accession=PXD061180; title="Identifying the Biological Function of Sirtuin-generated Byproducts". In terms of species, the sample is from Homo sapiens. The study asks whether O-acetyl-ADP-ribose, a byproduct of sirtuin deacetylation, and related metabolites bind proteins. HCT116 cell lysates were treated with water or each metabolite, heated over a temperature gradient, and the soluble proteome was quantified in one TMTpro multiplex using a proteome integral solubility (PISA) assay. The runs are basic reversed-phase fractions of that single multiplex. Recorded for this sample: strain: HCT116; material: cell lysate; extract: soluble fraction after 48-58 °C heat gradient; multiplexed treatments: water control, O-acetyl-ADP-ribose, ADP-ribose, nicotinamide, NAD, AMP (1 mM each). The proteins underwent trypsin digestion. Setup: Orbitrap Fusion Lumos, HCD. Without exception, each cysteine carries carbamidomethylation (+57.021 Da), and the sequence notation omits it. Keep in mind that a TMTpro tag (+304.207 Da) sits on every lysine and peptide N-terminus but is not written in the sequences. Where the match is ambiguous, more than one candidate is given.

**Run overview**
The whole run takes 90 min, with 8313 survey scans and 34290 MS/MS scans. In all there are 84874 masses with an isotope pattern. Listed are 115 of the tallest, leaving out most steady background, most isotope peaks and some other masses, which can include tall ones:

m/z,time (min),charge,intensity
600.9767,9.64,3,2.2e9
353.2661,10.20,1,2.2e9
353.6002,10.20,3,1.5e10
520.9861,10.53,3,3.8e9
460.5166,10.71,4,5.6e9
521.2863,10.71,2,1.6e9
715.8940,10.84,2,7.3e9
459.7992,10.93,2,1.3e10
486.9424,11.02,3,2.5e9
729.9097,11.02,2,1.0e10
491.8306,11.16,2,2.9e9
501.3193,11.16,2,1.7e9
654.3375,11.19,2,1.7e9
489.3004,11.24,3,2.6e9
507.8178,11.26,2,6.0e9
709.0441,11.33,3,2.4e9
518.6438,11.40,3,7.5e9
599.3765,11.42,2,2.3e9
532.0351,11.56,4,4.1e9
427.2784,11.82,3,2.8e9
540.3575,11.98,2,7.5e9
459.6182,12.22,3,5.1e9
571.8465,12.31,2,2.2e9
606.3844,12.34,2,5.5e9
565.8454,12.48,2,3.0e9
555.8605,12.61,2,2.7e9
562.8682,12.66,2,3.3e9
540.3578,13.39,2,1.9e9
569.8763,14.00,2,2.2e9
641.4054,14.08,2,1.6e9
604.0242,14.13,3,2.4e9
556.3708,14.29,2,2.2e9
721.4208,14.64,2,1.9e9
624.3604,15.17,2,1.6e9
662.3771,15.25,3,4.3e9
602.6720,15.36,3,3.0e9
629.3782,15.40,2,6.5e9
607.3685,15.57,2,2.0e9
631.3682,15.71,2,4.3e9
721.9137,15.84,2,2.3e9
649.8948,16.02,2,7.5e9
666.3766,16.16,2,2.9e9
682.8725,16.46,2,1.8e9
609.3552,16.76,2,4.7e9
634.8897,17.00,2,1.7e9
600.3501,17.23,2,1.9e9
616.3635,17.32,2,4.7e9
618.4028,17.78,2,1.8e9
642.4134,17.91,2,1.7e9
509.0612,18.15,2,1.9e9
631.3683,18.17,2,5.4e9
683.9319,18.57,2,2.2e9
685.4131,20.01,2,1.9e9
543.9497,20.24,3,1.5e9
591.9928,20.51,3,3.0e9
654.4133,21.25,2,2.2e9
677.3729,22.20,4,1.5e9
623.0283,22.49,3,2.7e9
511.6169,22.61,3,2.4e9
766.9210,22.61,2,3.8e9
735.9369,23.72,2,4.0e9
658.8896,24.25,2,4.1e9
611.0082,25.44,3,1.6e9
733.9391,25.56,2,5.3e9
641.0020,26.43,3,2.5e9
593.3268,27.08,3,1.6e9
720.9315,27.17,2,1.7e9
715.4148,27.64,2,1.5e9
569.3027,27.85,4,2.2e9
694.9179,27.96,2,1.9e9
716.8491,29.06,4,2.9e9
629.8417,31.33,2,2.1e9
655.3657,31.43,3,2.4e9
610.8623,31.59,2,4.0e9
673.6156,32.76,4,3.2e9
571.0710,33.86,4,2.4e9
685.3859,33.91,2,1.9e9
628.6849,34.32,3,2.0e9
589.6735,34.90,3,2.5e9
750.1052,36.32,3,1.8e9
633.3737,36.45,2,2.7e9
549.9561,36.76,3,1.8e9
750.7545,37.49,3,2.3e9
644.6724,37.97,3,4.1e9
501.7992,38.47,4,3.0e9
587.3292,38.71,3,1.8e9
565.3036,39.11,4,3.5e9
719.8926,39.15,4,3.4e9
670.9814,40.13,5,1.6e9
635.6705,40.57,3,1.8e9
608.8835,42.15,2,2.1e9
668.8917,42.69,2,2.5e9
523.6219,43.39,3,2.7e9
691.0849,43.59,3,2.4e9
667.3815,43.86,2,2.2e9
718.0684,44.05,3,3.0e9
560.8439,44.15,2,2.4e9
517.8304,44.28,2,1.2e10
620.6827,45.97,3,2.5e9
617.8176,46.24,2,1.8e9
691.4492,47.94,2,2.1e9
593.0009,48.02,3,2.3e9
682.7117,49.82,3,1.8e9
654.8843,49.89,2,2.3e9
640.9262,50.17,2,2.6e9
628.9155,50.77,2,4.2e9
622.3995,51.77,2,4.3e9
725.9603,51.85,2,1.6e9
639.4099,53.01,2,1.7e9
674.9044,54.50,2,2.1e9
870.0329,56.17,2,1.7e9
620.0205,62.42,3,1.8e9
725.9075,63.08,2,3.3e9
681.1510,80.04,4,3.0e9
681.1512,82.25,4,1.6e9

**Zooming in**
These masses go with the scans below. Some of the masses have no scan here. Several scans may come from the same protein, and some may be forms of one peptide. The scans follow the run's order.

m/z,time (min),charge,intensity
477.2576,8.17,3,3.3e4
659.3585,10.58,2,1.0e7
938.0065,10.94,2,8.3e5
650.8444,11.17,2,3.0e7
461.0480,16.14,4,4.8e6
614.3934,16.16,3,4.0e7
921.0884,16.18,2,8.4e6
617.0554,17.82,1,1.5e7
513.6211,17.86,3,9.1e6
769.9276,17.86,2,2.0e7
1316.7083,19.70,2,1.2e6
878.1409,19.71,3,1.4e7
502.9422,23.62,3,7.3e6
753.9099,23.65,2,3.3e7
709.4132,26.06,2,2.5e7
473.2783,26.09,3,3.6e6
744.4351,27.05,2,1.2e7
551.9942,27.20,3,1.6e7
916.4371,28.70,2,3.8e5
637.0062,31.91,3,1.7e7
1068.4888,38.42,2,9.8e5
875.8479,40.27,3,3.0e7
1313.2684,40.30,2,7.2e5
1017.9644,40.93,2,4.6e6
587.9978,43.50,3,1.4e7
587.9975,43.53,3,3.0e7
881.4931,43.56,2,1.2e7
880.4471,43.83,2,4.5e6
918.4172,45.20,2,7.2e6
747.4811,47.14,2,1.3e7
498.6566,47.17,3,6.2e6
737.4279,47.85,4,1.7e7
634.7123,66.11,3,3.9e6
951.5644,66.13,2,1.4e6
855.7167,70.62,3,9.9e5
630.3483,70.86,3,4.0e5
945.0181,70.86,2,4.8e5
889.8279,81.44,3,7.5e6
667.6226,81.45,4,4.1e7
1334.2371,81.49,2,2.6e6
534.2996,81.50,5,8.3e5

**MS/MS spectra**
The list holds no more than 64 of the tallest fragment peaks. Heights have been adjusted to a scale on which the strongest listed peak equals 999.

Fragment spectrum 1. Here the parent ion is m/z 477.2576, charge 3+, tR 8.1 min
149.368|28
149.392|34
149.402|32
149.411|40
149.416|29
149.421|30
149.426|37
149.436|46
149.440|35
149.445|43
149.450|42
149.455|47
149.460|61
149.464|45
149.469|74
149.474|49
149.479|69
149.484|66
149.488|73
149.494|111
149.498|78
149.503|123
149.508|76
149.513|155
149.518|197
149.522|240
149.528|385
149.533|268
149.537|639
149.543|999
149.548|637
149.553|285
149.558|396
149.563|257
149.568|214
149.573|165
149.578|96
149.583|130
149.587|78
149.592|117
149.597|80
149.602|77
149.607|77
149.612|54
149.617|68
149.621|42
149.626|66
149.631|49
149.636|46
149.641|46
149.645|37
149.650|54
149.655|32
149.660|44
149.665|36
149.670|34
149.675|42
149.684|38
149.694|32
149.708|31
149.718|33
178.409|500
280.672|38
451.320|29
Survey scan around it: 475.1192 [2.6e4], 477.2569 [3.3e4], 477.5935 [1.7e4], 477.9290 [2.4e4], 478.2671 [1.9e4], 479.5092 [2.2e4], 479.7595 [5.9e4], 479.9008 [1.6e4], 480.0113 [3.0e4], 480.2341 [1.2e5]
Putative peptide: unassigned

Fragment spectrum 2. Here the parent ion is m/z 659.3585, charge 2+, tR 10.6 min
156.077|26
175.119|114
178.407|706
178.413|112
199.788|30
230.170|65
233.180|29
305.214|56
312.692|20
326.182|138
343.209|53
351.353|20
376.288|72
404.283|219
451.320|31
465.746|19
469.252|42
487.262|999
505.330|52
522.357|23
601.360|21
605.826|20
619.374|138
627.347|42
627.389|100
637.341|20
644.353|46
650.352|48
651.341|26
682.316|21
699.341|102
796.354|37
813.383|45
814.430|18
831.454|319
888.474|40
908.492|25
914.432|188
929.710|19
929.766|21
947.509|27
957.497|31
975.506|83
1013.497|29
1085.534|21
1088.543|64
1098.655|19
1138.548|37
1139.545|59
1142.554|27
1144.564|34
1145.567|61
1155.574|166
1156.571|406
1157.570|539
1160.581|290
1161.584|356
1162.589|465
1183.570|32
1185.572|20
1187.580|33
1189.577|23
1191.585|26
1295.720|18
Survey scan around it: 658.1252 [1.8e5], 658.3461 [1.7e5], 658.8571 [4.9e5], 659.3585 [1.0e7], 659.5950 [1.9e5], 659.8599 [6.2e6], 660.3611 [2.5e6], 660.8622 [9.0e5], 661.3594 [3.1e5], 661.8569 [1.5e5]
Putative peptide: VTNPDGSPAR (confidence 99%)
From: Complement C3 (C3, Q2UVX4, Bos taurus), a common contaminant
Fragment annotation: 175.119 y1; 305.214 cleaved tag; 326.182 y3-NH3; 343.209 y3; 376.288 a1; 404.283 b1; 469.252 y5-H2O; 487.262 y5; 505.330 b2; 601.360 b3-H2O; 619.374 b3; 650.352 prec-H2O++; 682.316 y7-NH3; 699.341 y7; 796.354 y8-NH3; 813.383 y8; 814.430 b5-NH3; 831.454 b5; 888.474 b6; 914.432 y9; 947.509 a7; 957.497 b7-H2O; 975.506 b7

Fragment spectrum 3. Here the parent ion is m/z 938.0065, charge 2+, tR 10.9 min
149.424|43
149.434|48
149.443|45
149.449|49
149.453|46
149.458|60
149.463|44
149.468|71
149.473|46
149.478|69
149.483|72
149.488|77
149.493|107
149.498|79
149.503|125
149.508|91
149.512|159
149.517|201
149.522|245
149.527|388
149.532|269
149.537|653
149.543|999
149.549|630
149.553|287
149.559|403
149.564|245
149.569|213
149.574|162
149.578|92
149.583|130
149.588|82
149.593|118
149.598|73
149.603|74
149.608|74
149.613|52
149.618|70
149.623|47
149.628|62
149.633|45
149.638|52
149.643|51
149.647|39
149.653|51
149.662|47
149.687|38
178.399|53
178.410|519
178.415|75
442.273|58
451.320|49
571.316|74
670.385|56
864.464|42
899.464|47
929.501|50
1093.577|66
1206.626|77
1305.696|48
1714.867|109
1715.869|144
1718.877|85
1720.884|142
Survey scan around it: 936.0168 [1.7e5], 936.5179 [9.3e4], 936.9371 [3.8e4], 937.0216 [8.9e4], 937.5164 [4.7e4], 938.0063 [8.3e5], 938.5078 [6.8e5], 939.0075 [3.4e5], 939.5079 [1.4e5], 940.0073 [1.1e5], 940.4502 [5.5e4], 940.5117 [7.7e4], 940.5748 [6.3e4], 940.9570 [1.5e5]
Putative peptide: HEVGHIDNSMK (confidence 90%)
From: Endoplasmic reticulum-Golgi intermediate compartment protein 1 (ERGIC1, Q969X5)
Fragment annotation: 442.273 b1; 451.320 y1; 571.316 b2; 670.385 b3; 864.464 b5; 929.501 prec-NH3++; 1206.626 b8

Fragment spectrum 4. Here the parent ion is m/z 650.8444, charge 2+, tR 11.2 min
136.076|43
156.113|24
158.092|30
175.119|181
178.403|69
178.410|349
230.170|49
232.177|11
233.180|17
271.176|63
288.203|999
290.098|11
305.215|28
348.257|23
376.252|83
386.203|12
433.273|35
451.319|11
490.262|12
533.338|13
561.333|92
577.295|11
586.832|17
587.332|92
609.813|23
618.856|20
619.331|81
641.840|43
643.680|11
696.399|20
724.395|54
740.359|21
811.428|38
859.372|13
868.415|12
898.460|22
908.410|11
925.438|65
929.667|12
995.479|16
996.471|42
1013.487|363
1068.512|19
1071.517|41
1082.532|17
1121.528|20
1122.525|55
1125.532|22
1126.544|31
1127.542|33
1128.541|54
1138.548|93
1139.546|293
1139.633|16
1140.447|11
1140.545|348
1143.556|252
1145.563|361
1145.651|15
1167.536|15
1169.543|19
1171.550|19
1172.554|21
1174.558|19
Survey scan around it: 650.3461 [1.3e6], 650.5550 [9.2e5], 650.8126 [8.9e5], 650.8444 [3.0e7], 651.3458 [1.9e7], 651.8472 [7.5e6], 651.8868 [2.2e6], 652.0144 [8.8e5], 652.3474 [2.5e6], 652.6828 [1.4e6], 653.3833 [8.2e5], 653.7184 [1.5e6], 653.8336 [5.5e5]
Putative peptide: AGQYSSDLR (confidence 99%)
From: Complement C3 (C3, Q2UVX4, Bos taurus), a common contaminant
Fragment annotation: 136.076 imm(Y); 158.092 y1-NH3; 175.119 y1; 271.176 y2-NH3; 288.203 y2; 290.098 internal-SSD; 305.215 cleaved tag; 348.257 a1; 376.252 b1; 386.203 y3-NH3; 433.273 b2; 490.262 y4; 533.338 a3; 561.333 b3; 577.295 y5; 641.840 prec-H2O++; 696.399 a4; 724.395 b4; 740.359 y6; 811.428 b5; 868.415 y7; 898.460 b6; 908.410 y8-NH3; 925.438 y8; 995.479 b7-H2O; 1013.487 b7

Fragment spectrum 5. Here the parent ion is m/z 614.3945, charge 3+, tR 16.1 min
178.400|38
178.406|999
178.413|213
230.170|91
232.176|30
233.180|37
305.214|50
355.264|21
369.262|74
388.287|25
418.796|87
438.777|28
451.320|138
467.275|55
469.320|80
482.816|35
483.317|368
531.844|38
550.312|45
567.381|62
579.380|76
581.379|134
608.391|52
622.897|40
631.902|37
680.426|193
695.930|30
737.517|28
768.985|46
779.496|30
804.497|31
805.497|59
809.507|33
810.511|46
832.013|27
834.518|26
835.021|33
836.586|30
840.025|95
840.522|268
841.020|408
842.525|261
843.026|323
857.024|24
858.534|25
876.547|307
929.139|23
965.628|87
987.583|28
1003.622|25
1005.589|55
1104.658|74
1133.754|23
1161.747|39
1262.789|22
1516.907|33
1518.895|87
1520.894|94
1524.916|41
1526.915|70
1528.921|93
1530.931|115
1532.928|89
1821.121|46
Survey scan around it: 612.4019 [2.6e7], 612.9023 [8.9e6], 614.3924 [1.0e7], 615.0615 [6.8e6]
Putative peptide: KVEPVTQK (confidence 99%)
From: Band 4.1-like protein 2 (EPB41L2, O43491)
Fragment annotation: 305.214 cleaved tag; 369.262 b1++; 418.796 b2++; 438.777 y5++; 451.320 y1; 483.317 b3++; 531.844 b4++; 579.380 y2; 581.379 b5++; 608.391 prec-H2O+++; 622.897 b6-H2O++; 631.902 b6++; 680.426 y3; 695.930 b7++; 737.517 b1; 779.496 y4; 836.586 b2; 858.534 y5-H2O; 876.547 y5; 965.628 b3; 987.583 y6-H2O; 1005.589 y6; 1104.658 y7; 1133.754 a5; 1161.747 b5; 1262.789 b6

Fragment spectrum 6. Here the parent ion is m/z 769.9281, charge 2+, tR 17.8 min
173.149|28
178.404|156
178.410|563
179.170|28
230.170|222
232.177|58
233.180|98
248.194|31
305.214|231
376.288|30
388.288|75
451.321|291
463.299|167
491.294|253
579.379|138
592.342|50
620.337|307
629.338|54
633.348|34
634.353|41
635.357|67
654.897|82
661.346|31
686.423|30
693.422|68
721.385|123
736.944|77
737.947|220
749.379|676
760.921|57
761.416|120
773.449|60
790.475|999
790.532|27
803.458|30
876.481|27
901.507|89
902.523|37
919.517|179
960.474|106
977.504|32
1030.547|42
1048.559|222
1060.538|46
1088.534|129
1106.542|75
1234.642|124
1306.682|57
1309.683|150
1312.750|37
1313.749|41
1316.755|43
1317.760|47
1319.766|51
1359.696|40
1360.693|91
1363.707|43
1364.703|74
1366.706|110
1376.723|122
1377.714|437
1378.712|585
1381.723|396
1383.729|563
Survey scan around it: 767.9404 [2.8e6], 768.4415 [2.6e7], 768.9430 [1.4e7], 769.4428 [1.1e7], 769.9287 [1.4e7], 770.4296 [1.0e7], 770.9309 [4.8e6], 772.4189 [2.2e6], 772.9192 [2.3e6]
Putative peptide: WEEPNQK (confidence 99%)
From: Complement C3 (C3, Q2UVX4, Bos taurus), a common contaminant
Fragment annotation: 305.214 cleaved tag; 451.321 y1; 463.299 a1; 491.294 b1; 579.379 y2; 592.342 a2; 620.337 b2; 693.422 y3; 721.385 a3; 749.379 b3; 760.921 prec-H2O++; 761.416 prec-NH3++; 773.449 y4-NH3; 790.475 y4; 901.507 y5-H2O; 919.517 y5; 960.474 b5; 1030.547 y6-H2O; 1048.559 y6; 1060.538 a6; 1088.534 b6

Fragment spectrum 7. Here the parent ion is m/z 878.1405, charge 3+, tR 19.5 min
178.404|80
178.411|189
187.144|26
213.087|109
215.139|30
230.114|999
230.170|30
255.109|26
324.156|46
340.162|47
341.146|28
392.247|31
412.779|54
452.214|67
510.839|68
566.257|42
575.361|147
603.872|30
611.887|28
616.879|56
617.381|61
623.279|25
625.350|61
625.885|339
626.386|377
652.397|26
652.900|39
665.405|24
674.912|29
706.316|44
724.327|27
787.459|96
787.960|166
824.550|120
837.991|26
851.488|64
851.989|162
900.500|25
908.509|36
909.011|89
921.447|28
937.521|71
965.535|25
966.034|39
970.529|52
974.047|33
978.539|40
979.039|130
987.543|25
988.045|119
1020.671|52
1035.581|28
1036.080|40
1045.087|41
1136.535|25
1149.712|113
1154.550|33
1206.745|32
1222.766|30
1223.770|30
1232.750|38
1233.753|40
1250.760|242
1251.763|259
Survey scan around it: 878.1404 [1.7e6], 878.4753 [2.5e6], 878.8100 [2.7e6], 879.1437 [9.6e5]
Putative peptide: SKPVETPPEQNGTLTSQPN (confidence 99%)
From: Synaptosomal-associated protein 29 (SNAP29, O95721)
Fragment annotation: 187.144 internal-TL-CO; 213.087 y2-NH3; 215.139 internal-TL; 230.114 y2; 324.156 internal-PPE; 340.162 y3-H2O; 341.146 y3-NH3; 392.247 b1; 412.779 b2++; 452.214 internal-PPEQ; 510.839 b4++; 566.257 internal-PPEQN; 575.361 b5++; 616.879 b6-H2O++; 617.381 b6-H2O++ M+1; 623.279 internal-PPEQNG; 625.885 b6++; 626.386 b6++ M+1; 665.405 b7-H2O++; 787.459 b9++; 787.960 b9++ M+1; 824.550 b2; 851.488 b10++; 908.509 b11++; 978.539 b13-H2O++; 979.039 b13-NH3++; 987.543 b13++; 1020.671 b4; 1035.581 b14-NH3++; 1036.080 b14-NH3++ M+1; 1149.712 b5; 1222.766 a6; 1223.770 a6 M+1; 1232.750 b6-H2O; 1233.753 b6-H2O M+1; 1250.760 b6; 1251.763 b6 M+1

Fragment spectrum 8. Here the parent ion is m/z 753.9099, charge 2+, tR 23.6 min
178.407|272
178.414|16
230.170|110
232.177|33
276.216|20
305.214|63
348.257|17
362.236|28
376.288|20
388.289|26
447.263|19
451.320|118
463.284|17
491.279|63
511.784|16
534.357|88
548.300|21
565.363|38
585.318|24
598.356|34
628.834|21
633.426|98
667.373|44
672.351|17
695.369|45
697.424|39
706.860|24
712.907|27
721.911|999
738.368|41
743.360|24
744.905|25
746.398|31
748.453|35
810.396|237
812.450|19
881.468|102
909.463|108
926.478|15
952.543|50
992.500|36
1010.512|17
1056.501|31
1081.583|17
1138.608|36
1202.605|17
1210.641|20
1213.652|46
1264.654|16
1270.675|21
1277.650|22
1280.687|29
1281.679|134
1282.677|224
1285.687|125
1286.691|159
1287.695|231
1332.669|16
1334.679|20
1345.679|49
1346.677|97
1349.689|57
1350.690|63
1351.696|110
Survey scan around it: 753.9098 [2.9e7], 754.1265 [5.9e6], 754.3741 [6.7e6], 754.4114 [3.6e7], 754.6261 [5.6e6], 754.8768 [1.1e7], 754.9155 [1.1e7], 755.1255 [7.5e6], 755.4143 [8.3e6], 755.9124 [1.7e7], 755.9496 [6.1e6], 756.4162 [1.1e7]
Putative peptide: GEGFDVM(ox)K (confidence 99%)
From: Developmentally-regulated GTP-binding protein 2 (DRG2, P55039)
Fragment annotation: 305.214 cleaved tag; 362.236 b1; 451.320 y1; 463.284 a2; 491.279 b2; 534.357 y2-CH4SO; 548.300 b3; 598.356 y2; 633.426 y3-CH4SO; 667.373 a4; 695.369 b4; 697.424 y3; 721.911 prec-CH4SO++; 744.905 prec-H2O++; 748.453 y4-CH4SO; 810.396 b5; 812.450 y4; 881.468 a6; 909.463 b6; 952.543 y6-CH4SO; 992.500 b7-CH4SO; 1056.501 b7; 1081.583 y7-CH4SO

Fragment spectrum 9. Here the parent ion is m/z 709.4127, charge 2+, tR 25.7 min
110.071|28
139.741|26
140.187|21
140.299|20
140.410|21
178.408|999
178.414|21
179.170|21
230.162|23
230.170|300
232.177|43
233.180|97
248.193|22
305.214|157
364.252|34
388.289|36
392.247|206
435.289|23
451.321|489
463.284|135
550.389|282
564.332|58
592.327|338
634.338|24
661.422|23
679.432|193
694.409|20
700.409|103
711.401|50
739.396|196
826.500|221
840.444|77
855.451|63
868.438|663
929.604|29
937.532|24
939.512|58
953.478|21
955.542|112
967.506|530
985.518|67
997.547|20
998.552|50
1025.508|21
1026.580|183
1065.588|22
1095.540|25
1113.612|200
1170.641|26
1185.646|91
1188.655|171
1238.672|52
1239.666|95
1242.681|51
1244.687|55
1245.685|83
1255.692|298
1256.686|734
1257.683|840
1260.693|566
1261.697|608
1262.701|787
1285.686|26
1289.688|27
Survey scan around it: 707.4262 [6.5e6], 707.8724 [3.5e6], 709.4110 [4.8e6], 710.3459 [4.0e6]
Putative peptide: SAEFEVK (confidence 99%)
From: Complement C3 (C3, Q2UVX4, Bos taurus), a common contaminant
Fragment annotation: 305.214 cleaved tag; 364.252 a1; 392.247 b1; 435.289 a2; 451.321 y1; 463.284 b2; 550.389 y2; 564.332 a3; 592.327 b3; 661.422 y3-H2O; 679.432 y3; 700.409 prec-H2O++; 711.401 a4; 739.396 b4; 826.500 y4; 840.444 a5; 868.438 b5; 937.532 y5-H2O; 939.512 a6; 955.542 y5; 967.506 b6; 1026.580 y6

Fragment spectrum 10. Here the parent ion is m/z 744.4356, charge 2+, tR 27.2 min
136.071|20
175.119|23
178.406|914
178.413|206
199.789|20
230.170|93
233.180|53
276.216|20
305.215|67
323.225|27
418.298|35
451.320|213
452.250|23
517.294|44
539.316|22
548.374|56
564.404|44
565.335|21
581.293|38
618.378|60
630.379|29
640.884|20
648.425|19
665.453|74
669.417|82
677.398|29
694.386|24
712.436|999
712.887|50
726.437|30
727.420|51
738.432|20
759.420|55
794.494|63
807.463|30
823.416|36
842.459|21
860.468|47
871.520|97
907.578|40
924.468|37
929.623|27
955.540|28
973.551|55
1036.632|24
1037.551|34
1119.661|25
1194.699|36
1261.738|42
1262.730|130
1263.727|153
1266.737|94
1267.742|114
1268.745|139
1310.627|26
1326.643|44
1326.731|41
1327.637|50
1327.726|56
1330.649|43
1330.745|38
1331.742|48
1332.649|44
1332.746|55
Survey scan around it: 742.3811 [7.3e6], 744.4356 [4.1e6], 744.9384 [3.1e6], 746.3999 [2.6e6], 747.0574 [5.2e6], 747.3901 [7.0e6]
Putative peptide: M(ox)ELETIK (confidence 90%)
From: Nuclear distribution protein nudE homolog 1 (NDE1, Q9NXR1)
Fragment annotation: 305.215 cleaved tag; 451.320 y1; 452.250 b1; 517.294 b2-CH4SO; 564.404 y2; 581.293 b2; 630.379 b3-CH4SO; 648.425 y3-NH3; 665.453 y3; 712.436 prec-CH4SO++; 759.420 b4-CH4SO; 794.494 y4; 823.416 b4; 860.468 b5-CH4SO; 907.578 y5; 924.468 b5; 973.551 b6-CH4SO; 1037.551 b6

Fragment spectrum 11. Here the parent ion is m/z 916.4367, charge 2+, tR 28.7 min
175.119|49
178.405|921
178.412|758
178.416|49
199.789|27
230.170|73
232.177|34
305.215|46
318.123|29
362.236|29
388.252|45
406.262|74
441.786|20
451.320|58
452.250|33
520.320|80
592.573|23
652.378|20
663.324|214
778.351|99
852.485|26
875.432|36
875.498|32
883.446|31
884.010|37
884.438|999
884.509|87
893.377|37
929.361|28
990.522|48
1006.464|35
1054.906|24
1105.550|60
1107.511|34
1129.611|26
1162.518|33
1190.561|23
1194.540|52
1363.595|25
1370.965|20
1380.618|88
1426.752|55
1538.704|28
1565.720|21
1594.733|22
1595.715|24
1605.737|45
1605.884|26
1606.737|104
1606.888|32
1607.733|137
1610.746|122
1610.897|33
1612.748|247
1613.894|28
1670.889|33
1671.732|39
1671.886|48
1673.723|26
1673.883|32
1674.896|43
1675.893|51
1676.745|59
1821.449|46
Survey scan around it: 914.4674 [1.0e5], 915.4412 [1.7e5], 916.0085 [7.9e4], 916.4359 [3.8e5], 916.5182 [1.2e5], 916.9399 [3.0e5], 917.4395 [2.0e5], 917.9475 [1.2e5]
Putative peptide: M(ox)WSTIDDSQICR (confidence 90%)
From: General transcription and DNA repair factor IIH helicase/translocase subunit XPB (ERCC3, P19447)
Fragment annotation: 175.119 y1; 305.215 cleaved tag; 318.123 y2-NH3; 452.250 b1; 663.324 y5; 778.351 y6; 875.498 b5-CH4SO; 884.438 prec-CH4SO++; 893.377 y7; 990.522 b6-CH4SO; 1006.464 y8; 1105.550 b7-CH4SO; 1107.511 y9; 1194.540 y10; 1363.595 y11-NH3; 1380.618 y11

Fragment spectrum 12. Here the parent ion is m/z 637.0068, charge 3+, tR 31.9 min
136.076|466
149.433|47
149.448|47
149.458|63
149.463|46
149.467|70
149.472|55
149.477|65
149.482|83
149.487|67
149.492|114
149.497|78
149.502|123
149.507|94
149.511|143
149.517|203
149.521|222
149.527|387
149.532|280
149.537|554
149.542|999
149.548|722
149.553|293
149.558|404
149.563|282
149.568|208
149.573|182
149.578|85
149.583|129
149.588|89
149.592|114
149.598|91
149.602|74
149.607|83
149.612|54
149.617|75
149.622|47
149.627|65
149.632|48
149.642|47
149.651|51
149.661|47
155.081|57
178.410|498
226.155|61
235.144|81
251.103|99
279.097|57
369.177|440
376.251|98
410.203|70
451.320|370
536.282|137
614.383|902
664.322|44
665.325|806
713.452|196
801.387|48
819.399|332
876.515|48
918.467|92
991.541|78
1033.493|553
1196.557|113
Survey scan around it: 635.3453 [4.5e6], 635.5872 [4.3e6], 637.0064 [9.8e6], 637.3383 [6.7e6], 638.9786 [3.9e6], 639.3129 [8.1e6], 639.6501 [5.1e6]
Putative peptide: ACEPGVDYVYK (confidence 99%)
From: Complement C3 (C3, Q2UVX4, Bos taurus), a common contaminant
Fragment annotation: 136.076 imm(Y); 369.177 internal-PGVD; 376.251 b1; 451.320 y1; 536.282 b2; 614.383 y2; 665.325 b3; 713.452 y3; 801.387 b5-H2O; 819.399 b5; 876.515 y4; 918.467 b6; 991.541 y5; 1033.493 b7; 1196.557 b8

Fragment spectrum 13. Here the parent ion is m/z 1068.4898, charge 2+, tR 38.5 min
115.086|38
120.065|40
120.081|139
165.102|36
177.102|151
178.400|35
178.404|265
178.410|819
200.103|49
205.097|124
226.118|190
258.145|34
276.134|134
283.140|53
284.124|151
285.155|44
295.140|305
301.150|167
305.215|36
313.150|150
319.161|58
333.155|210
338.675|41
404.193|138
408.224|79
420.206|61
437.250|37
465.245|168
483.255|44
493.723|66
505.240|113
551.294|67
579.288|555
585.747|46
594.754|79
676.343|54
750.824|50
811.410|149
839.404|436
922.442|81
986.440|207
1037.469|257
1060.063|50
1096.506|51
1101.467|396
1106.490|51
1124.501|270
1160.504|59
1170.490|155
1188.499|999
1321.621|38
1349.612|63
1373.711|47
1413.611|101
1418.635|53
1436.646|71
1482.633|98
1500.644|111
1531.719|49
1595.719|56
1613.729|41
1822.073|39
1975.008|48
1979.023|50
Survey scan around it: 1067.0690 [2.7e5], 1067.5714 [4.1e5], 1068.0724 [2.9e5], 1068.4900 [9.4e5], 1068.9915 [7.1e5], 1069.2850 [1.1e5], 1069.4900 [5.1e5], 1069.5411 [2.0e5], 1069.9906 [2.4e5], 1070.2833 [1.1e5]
Putative peptide: CNPYM(ox)DSPQSIGFQAT (confidence 99%)
From: Protein-L-isoaspartate(D-aspartate) O-methyltransferase (PCMT1, P22061)
Fragment annotation: 120.065 y1; 120.081 imm(F); 177.102 internal-GF-CO; 200.103 internal-QA; 205.097 internal-GF; 226.118 internal-PQ; 258.145 internal-SIG; 276.134 internal-FQ; 295.140 internal-SPQ-H2O; 301.150 y3-H2O; 305.215 cleaved tag; 313.150 internal-SPQ; 319.161 y3; 333.155 internal-GFQ; 404.193 internal-GFQA; 437.250 a1; 465.245 b1; 483.255 internal-PQSIG; 505.240 y5-H2O; 551.294 a2; 579.288 b2; 676.343 b3; 811.410 a4; 839.404 b4; 922.442 b5-CH4SO; 986.440 b5; 1037.469 b6-CH4SO; 1101.467 b6; 1124.501 b7-CH4SO; 1160.504 a7; 1170.490 b7-H2O; 1188.499 b7; 1349.612 b9-CH4SO; 1413.611 b9; 1436.646 b10-CH4SO; 1482.633 b10-H2O; 1500.644 b10; 1595.719 b11-H2O; 1613.729 b11

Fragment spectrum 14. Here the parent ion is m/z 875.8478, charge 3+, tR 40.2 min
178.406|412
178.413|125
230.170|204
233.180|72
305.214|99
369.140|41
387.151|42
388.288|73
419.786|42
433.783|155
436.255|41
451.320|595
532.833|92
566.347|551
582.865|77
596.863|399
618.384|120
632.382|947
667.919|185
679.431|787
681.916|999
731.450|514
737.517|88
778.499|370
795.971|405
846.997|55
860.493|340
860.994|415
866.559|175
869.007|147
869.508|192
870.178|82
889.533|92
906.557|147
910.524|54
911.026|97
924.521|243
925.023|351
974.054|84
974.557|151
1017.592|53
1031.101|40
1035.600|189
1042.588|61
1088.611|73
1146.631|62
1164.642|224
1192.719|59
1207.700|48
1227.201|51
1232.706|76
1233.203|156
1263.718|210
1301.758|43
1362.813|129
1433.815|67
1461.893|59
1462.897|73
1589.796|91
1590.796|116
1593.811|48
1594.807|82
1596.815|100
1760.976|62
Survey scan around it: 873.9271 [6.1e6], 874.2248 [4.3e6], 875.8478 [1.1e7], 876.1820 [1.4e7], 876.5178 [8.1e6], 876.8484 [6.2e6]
Putative peptide: KEPTQAVVEEQVLDK (confidence 99%)
From: Band 4.1-like protein 2 (EPB41L2, O43491)
Fragment annotation: 305.214 cleaved tag; 369.140 internal-EEQ-H2O; 387.151 internal-EEQ; 433.783 b2++; 451.320 y1; 532.833 b4++; 566.347 y2; 596.863 b5++; 632.382 b6++; 679.431 y3; 681.916 b7++; 731.450 b8++; 737.517 b1; 778.499 y4; 795.971 b9++; 860.493 b10++; 860.994 b10++ M+1; 866.559 b2; 870.178 prec-NH3+++; 889.533 y5-NH3; 906.557 y5; 924.521 b11++; 925.023 b11++ M+1; 974.054 b12++; 974.557 b12++ M+1; 1017.592 y6-H2O; 1035.600 y6; 1146.631 y7-H2O; 1164.642 y7; 1192.719 b5; 1263.718 y8; 1362.813 b7; 1433.815 y10; 1461.893 b8; 1462.897 b8 M+1

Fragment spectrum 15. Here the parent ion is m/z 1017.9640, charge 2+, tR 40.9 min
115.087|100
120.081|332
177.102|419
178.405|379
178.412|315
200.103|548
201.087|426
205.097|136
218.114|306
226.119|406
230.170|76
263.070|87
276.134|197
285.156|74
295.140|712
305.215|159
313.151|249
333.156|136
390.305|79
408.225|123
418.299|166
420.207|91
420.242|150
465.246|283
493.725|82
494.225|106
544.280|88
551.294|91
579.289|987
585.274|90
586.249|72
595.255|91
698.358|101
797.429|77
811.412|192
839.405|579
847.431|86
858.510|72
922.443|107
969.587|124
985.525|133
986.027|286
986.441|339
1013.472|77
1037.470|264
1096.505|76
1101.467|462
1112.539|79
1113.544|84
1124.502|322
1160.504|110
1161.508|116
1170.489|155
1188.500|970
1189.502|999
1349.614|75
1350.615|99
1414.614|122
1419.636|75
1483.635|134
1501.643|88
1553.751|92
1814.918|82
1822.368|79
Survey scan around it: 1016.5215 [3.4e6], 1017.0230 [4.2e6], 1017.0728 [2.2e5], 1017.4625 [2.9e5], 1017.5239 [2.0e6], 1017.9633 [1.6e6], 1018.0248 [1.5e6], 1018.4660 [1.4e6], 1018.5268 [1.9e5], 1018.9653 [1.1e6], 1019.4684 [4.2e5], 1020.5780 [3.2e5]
Against scan 13, the neutral mass is about 101.05 Da lighter. Shared peaks include that scan's b1, b2, b4, b5, b6 and b7. Moved by the same mass: scan 13's y3 to 218.114 (y2 here).
Putative peptide: CNPYM(ox)DSPQSIGFQA (confidence 99%)
From: Protein-L-isoaspartate(D-aspartate) O-methyltransferase (PCMT1, P22061)
Fragment annotation: 120.081 imm(F); 200.103 y2-H2O; 201.087 y2-NH3; 218.114 y2; 295.140 internal-SPQ-H2O; 305.215 cleaved tag; 313.151 internal-SPQ; 333.156 internal-GFQ; 465.246 b1; 551.294 a2; 579.289 b2; 811.412 a4; 839.405 b4; 847.431 y8; 922.443 b5-CH4SO; 986.441 b5; 1037.470 b6-CH4SO; 1101.467 b6; 1124.502 b7-CH4SO; 1160.504 a7; 1161.508 a7 M+1; 1170.489 b7-H2O; 1188.500 b7; 1189.502 b7 M+1; 1349.614 b9-CH4SO; 1350.615 b9-CH4SO M+1

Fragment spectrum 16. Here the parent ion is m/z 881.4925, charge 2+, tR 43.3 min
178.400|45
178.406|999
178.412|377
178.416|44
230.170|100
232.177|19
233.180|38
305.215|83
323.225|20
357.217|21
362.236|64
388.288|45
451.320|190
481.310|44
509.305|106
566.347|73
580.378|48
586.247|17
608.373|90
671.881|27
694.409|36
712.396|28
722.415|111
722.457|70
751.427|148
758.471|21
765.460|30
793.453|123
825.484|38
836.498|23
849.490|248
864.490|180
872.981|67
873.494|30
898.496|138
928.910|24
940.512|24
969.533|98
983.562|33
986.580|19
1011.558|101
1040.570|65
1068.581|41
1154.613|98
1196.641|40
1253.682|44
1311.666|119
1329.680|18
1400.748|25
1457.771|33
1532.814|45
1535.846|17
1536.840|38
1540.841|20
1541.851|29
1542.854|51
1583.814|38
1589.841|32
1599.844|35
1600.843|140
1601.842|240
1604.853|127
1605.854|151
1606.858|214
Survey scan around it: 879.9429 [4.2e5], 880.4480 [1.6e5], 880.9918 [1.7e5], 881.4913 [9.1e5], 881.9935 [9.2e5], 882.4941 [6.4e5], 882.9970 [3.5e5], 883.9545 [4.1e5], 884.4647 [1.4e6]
Putative peptide: GSM(ox)ILDICTK (confidence 90%)
From: Complement C3 (C3, Q2UVX4, Bos taurus), a common contaminant
Fragment annotation: 305.215 cleaved tag; 362.236 b1; 451.320 y1; 712.396 y3; 758.471 b5-CH4SO; 825.484 y4; 849.490 prec-CH4SO++; 872.981 prec-NH3++; 940.512 y5; 986.580 b7-CH4SO; 1311.666 b9; 1400.748 y9

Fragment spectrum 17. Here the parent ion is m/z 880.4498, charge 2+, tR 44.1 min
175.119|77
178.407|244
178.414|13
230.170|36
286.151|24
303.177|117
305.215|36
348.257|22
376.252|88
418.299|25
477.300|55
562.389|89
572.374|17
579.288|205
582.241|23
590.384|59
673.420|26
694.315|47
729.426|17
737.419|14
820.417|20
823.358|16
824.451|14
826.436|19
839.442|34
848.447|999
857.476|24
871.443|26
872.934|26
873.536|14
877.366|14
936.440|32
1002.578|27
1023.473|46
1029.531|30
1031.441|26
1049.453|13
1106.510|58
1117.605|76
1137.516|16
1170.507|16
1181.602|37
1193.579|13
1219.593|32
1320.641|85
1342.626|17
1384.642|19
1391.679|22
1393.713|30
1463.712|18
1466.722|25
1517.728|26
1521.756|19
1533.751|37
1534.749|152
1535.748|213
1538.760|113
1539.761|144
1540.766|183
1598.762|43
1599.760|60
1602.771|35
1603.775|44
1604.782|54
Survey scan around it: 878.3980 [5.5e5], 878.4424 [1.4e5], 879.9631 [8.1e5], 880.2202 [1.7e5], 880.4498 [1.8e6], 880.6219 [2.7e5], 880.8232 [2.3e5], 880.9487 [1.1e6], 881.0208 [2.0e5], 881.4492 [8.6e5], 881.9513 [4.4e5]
Putative peptide: ATIM(ox)SLEDFEQR (confidence 99%)
From: Nuclear distribution protein nudE homolog 1 (NDE1, Q9NXR1)
Fragment annotation: 175.119 y1; 286.151 y2-NH3; 303.177 y2; 305.215 cleaved tag; 348.257 a1; 376.252 b1; 477.300 b2; 562.389 a3; 572.374 b3-H2O; 579.288 y4; 590.384 b3; 673.420 b4-CH4SO; 694.315 y5; 737.419 b4; 823.358 y6; 824.451 b5; 848.447 prec-CH4SO++; 871.443 prec-H2O++; 873.536 b6-CH4SO; 936.440 y7; 1002.578 b7-CH4SO; 1023.473 y8; 1106.510 y9-CH4SO; 1117.605 b8-CH4SO; 1170.507 y9; 1181.602 b8; 1219.593 y10-CH4SO; 1320.641 y11-CH4SO; 1384.642 y11; 1393.713 b10-CH4SO

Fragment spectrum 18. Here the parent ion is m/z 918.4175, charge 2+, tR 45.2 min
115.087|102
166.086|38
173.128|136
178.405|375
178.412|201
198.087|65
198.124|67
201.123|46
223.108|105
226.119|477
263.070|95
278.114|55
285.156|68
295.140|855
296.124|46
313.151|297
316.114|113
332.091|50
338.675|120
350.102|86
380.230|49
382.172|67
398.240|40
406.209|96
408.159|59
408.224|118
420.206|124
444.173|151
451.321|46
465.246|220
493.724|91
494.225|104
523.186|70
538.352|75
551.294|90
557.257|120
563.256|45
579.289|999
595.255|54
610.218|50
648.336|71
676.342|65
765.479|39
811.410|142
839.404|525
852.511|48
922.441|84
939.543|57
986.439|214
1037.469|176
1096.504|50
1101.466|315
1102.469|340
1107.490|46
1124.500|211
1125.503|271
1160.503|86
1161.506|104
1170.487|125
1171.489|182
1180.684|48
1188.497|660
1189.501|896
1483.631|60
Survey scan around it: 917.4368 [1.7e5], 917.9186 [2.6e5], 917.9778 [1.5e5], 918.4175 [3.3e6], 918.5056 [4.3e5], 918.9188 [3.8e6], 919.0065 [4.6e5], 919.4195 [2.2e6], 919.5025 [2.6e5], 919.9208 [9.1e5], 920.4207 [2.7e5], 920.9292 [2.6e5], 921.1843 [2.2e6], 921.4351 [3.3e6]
Relative to scan 15, this peptide measures about 199.09 Da lighter. Shared peaks include that scan's b1, b2, b4, b5, b6 and b7. Moved by the same mass: that scan's y8 to 648.336 (y6 here).
Putative peptide: CNPYM(ox)DSPQSIGF (confidence 99%)
From: Protein-L-isoaspartate(D-aspartate) O-methyltransferase (PCMT1, P22061)
Fragment annotation: 166.086 y1; 223.108 y2; 295.140 internal-SPQ-H2O; 313.151 internal-SPQ; 332.091 internal-M(ox)DS-H2O; 350.102 internal-M(ox)DS; 408.159 internal-PYM(ox); 465.246 b1; 523.186 internal-PYM(ox)D; 551.294 a2; 579.289 b2; 610.218 internal-PYM(ox)DS; 648.336 y6; 676.342 b3; 811.410 a4; 839.404 b4; 922.441 b5-CH4SO; 986.439 b5; 1037.469 b6-CH4SO; 1101.466 b6; 1102.469 b6 M+1; 1124.500 b7-CH4SO; 1125.503 b7-CH4SO M+1; 1160.503 y10; 1161.506 y10 M+1; 1170.487 b7-H2O; 1188.497 b7; 1189.501 b7 M+1

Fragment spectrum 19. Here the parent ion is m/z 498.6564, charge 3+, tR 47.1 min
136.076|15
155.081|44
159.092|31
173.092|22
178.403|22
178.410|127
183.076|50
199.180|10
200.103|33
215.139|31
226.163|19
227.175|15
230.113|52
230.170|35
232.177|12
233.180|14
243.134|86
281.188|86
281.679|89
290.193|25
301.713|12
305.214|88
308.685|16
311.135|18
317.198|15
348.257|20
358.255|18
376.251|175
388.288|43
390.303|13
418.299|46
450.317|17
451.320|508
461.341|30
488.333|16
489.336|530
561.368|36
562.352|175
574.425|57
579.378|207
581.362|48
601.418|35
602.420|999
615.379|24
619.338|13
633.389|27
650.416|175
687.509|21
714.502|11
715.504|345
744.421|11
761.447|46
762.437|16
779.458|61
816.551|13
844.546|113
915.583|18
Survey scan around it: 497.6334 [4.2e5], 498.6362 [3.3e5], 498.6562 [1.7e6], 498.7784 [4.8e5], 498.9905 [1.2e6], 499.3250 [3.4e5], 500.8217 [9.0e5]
Putative peptide: ALLLEAQK (confidence 99%)
From: Vacuolar protein sorting-associated protein 16 homolog (VPS16, Q9H269) (or a close relative)
Fragment annotation: 199.180 internal-LL-CO; 200.103 internal-AQ; 215.139 internal-LE-CO; 226.163 y1++; 227.175 internal-LL; 243.134 internal-LE; 281.679 y2-NH3++; 290.193 y2++; 305.214 cleaved tag; 317.198 y3-NH3++; 348.257 a1; 376.251 b1; 451.320 y1; 461.341 a2; 489.336 b2; 561.368 y2-H2O; 562.352 y2-NH3; 574.425 a3; 579.378 y2; 602.420 b3; 633.389 y3-NH3; 650.416 y3; 687.509 a4; 715.504 b4; 761.447 y4-H2O; 762.437 y4-NH3; 779.458 y4; 816.551 a5; 844.546 b5; 915.583 b6

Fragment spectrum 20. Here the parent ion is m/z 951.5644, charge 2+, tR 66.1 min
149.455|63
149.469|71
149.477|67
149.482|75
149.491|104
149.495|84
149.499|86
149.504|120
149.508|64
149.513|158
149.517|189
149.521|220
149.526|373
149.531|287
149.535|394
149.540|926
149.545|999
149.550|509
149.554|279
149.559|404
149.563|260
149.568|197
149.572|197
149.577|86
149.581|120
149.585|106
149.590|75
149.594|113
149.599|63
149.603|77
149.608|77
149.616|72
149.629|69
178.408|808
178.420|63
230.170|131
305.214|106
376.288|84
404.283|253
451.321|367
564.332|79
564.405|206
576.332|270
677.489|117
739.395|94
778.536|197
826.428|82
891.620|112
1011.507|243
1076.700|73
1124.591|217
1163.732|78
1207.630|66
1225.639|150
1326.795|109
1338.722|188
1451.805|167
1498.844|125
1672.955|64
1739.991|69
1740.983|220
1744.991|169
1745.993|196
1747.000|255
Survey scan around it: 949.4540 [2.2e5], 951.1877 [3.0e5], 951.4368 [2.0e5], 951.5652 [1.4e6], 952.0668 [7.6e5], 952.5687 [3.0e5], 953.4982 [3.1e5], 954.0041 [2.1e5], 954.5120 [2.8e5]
Putative peptide: VGDYSGQITLLK (confidence 99%)
From: WD repeat and FYVE domain-containing protein 1 (WDFY1, Q8IWB7)
Fragment annotation: 305.214 cleaved tag; 376.288 a1; 404.283 b1; 451.321 y1; 564.405 y2; 576.332 b3; 677.489 y3; 739.395 b4; 778.536 y4; 826.428 b5; 891.620 y5; 1011.507 b7; 1076.700 y7; 1124.591 b8; 1163.732 y8; 1207.630 b9-H2O; 1225.639 b9; 1326.795 y9; 1338.722 b10; 1451.805 b11; 1498.844 y11

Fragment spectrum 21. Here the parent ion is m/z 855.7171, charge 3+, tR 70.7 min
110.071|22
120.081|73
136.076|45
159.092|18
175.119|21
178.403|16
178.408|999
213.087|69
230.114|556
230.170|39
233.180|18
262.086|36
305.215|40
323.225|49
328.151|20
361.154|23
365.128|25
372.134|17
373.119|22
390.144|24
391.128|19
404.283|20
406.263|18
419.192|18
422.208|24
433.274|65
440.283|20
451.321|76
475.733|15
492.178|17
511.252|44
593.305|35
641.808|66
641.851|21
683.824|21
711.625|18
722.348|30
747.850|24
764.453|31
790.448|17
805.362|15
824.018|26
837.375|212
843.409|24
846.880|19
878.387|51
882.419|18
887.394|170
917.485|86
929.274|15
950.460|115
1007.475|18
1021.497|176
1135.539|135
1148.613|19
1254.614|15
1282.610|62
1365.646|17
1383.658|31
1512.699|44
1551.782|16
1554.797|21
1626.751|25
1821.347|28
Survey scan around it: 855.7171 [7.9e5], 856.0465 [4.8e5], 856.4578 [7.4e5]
Putative peptide: QCEDLANFTENM(ox)VVFGCPN (confidence 99%)
From: Complement C3 (C3, Q2UVX4, Bos taurus), a common contaminant
Fragment annotation: 120.081 imm(F); 213.087 y2-NH3; 230.114 y2; 262.086 internal-NM(ox); 305.215 cleaved tag; 361.154 internal-NM(ox)V; 365.128 internal-FGC; 372.134 y3-H2O; 373.119 y3-NH3; 390.144 y3; 391.128 internal-ENM(ox); 433.274 b1; 492.178 internal-TENM(ox); 593.305 b2; 722.348 b3; 837.375 b4; 950.460 b5; 1021.497 b6; 1135.539 b7; 1254.614 a8; 1282.610 b8; 1365.646 b9-H2O; 1383.658 b9; 1512.699 b10; 1626.751 b11

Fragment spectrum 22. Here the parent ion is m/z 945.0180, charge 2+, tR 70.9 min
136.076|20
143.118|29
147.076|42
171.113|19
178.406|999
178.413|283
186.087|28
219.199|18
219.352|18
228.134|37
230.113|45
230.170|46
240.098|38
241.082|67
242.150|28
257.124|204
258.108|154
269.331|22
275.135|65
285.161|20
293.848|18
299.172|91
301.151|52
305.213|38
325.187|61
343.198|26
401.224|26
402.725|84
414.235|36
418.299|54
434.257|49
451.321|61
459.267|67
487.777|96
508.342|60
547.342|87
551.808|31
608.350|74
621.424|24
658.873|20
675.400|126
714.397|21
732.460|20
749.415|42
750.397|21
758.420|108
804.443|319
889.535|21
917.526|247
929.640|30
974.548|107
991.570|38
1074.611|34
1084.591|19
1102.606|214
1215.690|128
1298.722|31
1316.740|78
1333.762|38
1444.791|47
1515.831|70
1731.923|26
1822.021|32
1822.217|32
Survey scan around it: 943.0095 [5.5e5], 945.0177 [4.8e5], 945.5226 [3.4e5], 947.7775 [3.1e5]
Putative peptide: EIQELGQLTQAVQQ (confidence 99%)
From: Vacuolar protein sorting-associated protein 16 homolog (VPS16, Q9H269)
Fragment annotation: 147.076 y1; 257.124 y2-H2O; 258.108 y2-NH3; 275.135 y2; 299.172 internal-LGQ; 301.151 internal-TQA; 305.213 cleaved tag; 325.187 internal-QLT-H2O; 343.198 internal-QLT; 414.235 internal-LTQA; 434.257 b1; 547.342 b2; 675.400 b3; 804.443 b4; 889.535 a5; 917.526 b5; 974.548 b6; 1074.611 a7; 1084.591 b7-H2O; 1102.606 b7; 1215.690 b8; 1298.722 b9-H2O; 1316.740 b9; 1444.791 b10; 1515.831 b11

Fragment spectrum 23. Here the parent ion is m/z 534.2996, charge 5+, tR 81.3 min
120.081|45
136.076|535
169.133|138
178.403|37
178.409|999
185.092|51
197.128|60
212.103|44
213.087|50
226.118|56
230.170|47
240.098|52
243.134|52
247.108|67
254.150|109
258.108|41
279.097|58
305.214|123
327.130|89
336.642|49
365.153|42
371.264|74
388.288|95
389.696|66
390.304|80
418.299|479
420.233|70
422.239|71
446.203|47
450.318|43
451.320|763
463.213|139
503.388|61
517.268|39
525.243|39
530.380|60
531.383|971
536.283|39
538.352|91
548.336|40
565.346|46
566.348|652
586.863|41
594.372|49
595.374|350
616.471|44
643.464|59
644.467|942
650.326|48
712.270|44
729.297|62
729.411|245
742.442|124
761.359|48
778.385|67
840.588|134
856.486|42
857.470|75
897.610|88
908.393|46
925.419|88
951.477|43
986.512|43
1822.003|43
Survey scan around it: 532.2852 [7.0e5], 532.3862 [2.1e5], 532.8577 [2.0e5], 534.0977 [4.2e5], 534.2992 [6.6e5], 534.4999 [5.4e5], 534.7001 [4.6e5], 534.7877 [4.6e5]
Putative peptide: LILPVGPAGGNQM(ox)LEQYDK (confidence 99%)
From: Protein-L-isoaspartate(D-aspartate) O-methyltransferase (PCMT1, P22061)
Fragment annotation: 136.076 imm(Y); 169.133 internal-PV-CO; 197.128 internal-PV; 226.118 internal-GPA; 240.098 internal-EQ-H2O; 243.134 internal-LE; 254.150 internal-PVG; 258.108 internal-EQ; 279.097 internal-YD; 305.214 cleaved tag; 390.304 a1; 418.299 b1; 420.233 y4-H2O++; 422.239 internal-PVGPA; 451.320 y1; 503.388 a2; 525.243 internal-PAGGNQ; 531.383 b2; 548.336 y2-H2O; 566.348 y2; 616.471 a3; 644.467 b3; 729.411 y3; 840.588 b5; 857.470 y4; 897.610 b6; 986.512 y5

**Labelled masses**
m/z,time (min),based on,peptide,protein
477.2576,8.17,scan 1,unknown,-
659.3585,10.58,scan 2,VTNPDGSPAR,"C3 of Bos taurus, a contaminant"
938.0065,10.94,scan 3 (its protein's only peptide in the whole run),HEVGHIDNSMK,ERGIC1 (rests on one peptide)
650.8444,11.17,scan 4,AGQYSSDLR,"C3 of Bos taurus, a contaminant"
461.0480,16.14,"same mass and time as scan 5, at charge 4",KVEPVTQK,EPB41L2
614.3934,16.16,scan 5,KVEPVTQK,EPB41L2
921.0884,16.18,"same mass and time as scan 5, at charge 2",KVEPVTQK,EPB41L2
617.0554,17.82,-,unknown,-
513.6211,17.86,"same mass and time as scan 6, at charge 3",WEEPNQK,"C3 of Bos taurus, a contaminant"
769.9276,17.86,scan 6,WEEPNQK,"C3 of Bos taurus, a contaminant"
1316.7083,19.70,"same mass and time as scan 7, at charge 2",SKPVETPPEQNGTLTSQPN,SNAP29
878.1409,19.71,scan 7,SKPVETPPEQNGTLTSQPN,SNAP29
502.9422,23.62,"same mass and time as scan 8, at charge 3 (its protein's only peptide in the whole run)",GEGFDVM(ox)K,DRG2 (rests on one peptide)
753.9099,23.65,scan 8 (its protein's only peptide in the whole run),GEGFDVM(ox)K,DRG2 (rests on one peptide)
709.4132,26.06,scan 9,SAEFEVK,"C3 of Bos taurus, a contaminant"
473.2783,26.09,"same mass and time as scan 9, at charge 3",SAEFEVK,"C3 of Bos taurus, a contaminant"
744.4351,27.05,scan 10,M(ox)ELETIK,NDE1
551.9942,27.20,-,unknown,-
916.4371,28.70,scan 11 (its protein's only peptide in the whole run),M(ox)WSTIDDSQICR,ERCC3 (rests on one peptide)
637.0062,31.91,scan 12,ACEPGVDYVYK,"C3 of Bos taurus, a contaminant"
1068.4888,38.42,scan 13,CNPYM(ox)DSPQSIGFQAT,PCMT1
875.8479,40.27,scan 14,KEPTQAVVEEQVLDK,EPB41L2
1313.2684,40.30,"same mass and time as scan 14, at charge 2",KEPTQAVVEEQVLDK,EPB41L2
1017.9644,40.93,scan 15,CNPYM(ox)DSPQSIGFQA,PCMT1
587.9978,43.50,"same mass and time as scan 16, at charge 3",GSM(ox)ILDICTK,"C3 of Bos taurus, a contaminant"
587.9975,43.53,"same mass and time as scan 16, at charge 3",GSM(ox)ILDICTK,"C3 of Bos taurus, a contaminant"
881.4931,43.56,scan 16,GSM(ox)ILDICTK,"C3 of Bos taurus, a contaminant"
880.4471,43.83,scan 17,ATIM(ox)SLEDFEQR,NDE1
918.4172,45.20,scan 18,CNPYM(ox)DSPQSIGF,PCMT1
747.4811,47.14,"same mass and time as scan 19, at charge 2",ALLLEAQK,VPS16 (or a close relative)
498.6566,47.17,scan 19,ALLLEAQK,VPS16 (or a close relative)
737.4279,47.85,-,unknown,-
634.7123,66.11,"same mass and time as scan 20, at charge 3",VGDYSGQITLLK,WDFY1
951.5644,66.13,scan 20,VGDYSGQITLLK,WDFY1
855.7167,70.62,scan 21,QCEDLANFTENM(ox)VVFGCPN,"C3 of Bos taurus, a contaminant"
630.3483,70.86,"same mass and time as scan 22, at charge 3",EIQELGQLTQAVQQ,VPS16
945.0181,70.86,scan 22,EIQELGQLTQAVQQ,VPS16
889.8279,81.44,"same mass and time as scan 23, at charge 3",LILPVGPAGGNQM(ox)LEQYDK,PCMT1
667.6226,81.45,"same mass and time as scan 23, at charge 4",LILPVGPAGGNQM(ox)LEQYDK,PCMT1
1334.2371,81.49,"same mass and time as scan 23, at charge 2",LILPVGPAGGNQM(ox)LEQYDK,PCMT1
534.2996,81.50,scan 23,LILPVGPAGGNQM(ox)LEQYDK,PCMT1

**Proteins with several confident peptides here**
- Scans 2, 4, 6, 9, 12, 16 and 21: 7 peptides of Complement C3 (C3, Q2UVX4, Bos taurus), a common contaminant. These scans cover residues 218-224, 375-384, 681-689, 1219-1225, 1381-1390, 1534-1544 and 1643-1661 of its 1661 residues.
- Scans 5 and 14: 2 peptides of Band 4.1-like protein 2 (EPB41L2, O43491). These scans cover residues 100-114 and 725-732 of its 1005 residues.
- Scans 10 and 17: 2 peptides of Nuclear distribution protein nudE homolog 1 (NDE1, Q9NXR1). These scans cover residues 73-79 and 130-141 of its 335 residues.
- Scans 13, 15, 18 and 23: 4 peptides of Protein-L-isoaspartate(D-aspartate) O-methyltransferase (PCMT1, P22061). These scans cover residues 43-58 and 179-197 of its 227 residues.
- Scans 19 and 22: 2 peptides of Vacuolar protein sorting-associated protein 16 homolog (VPS16, Q9H269). These scans cover residues 347-354 and 369-382 of its 839 residues. 1 of the peptides could also come from a close relative.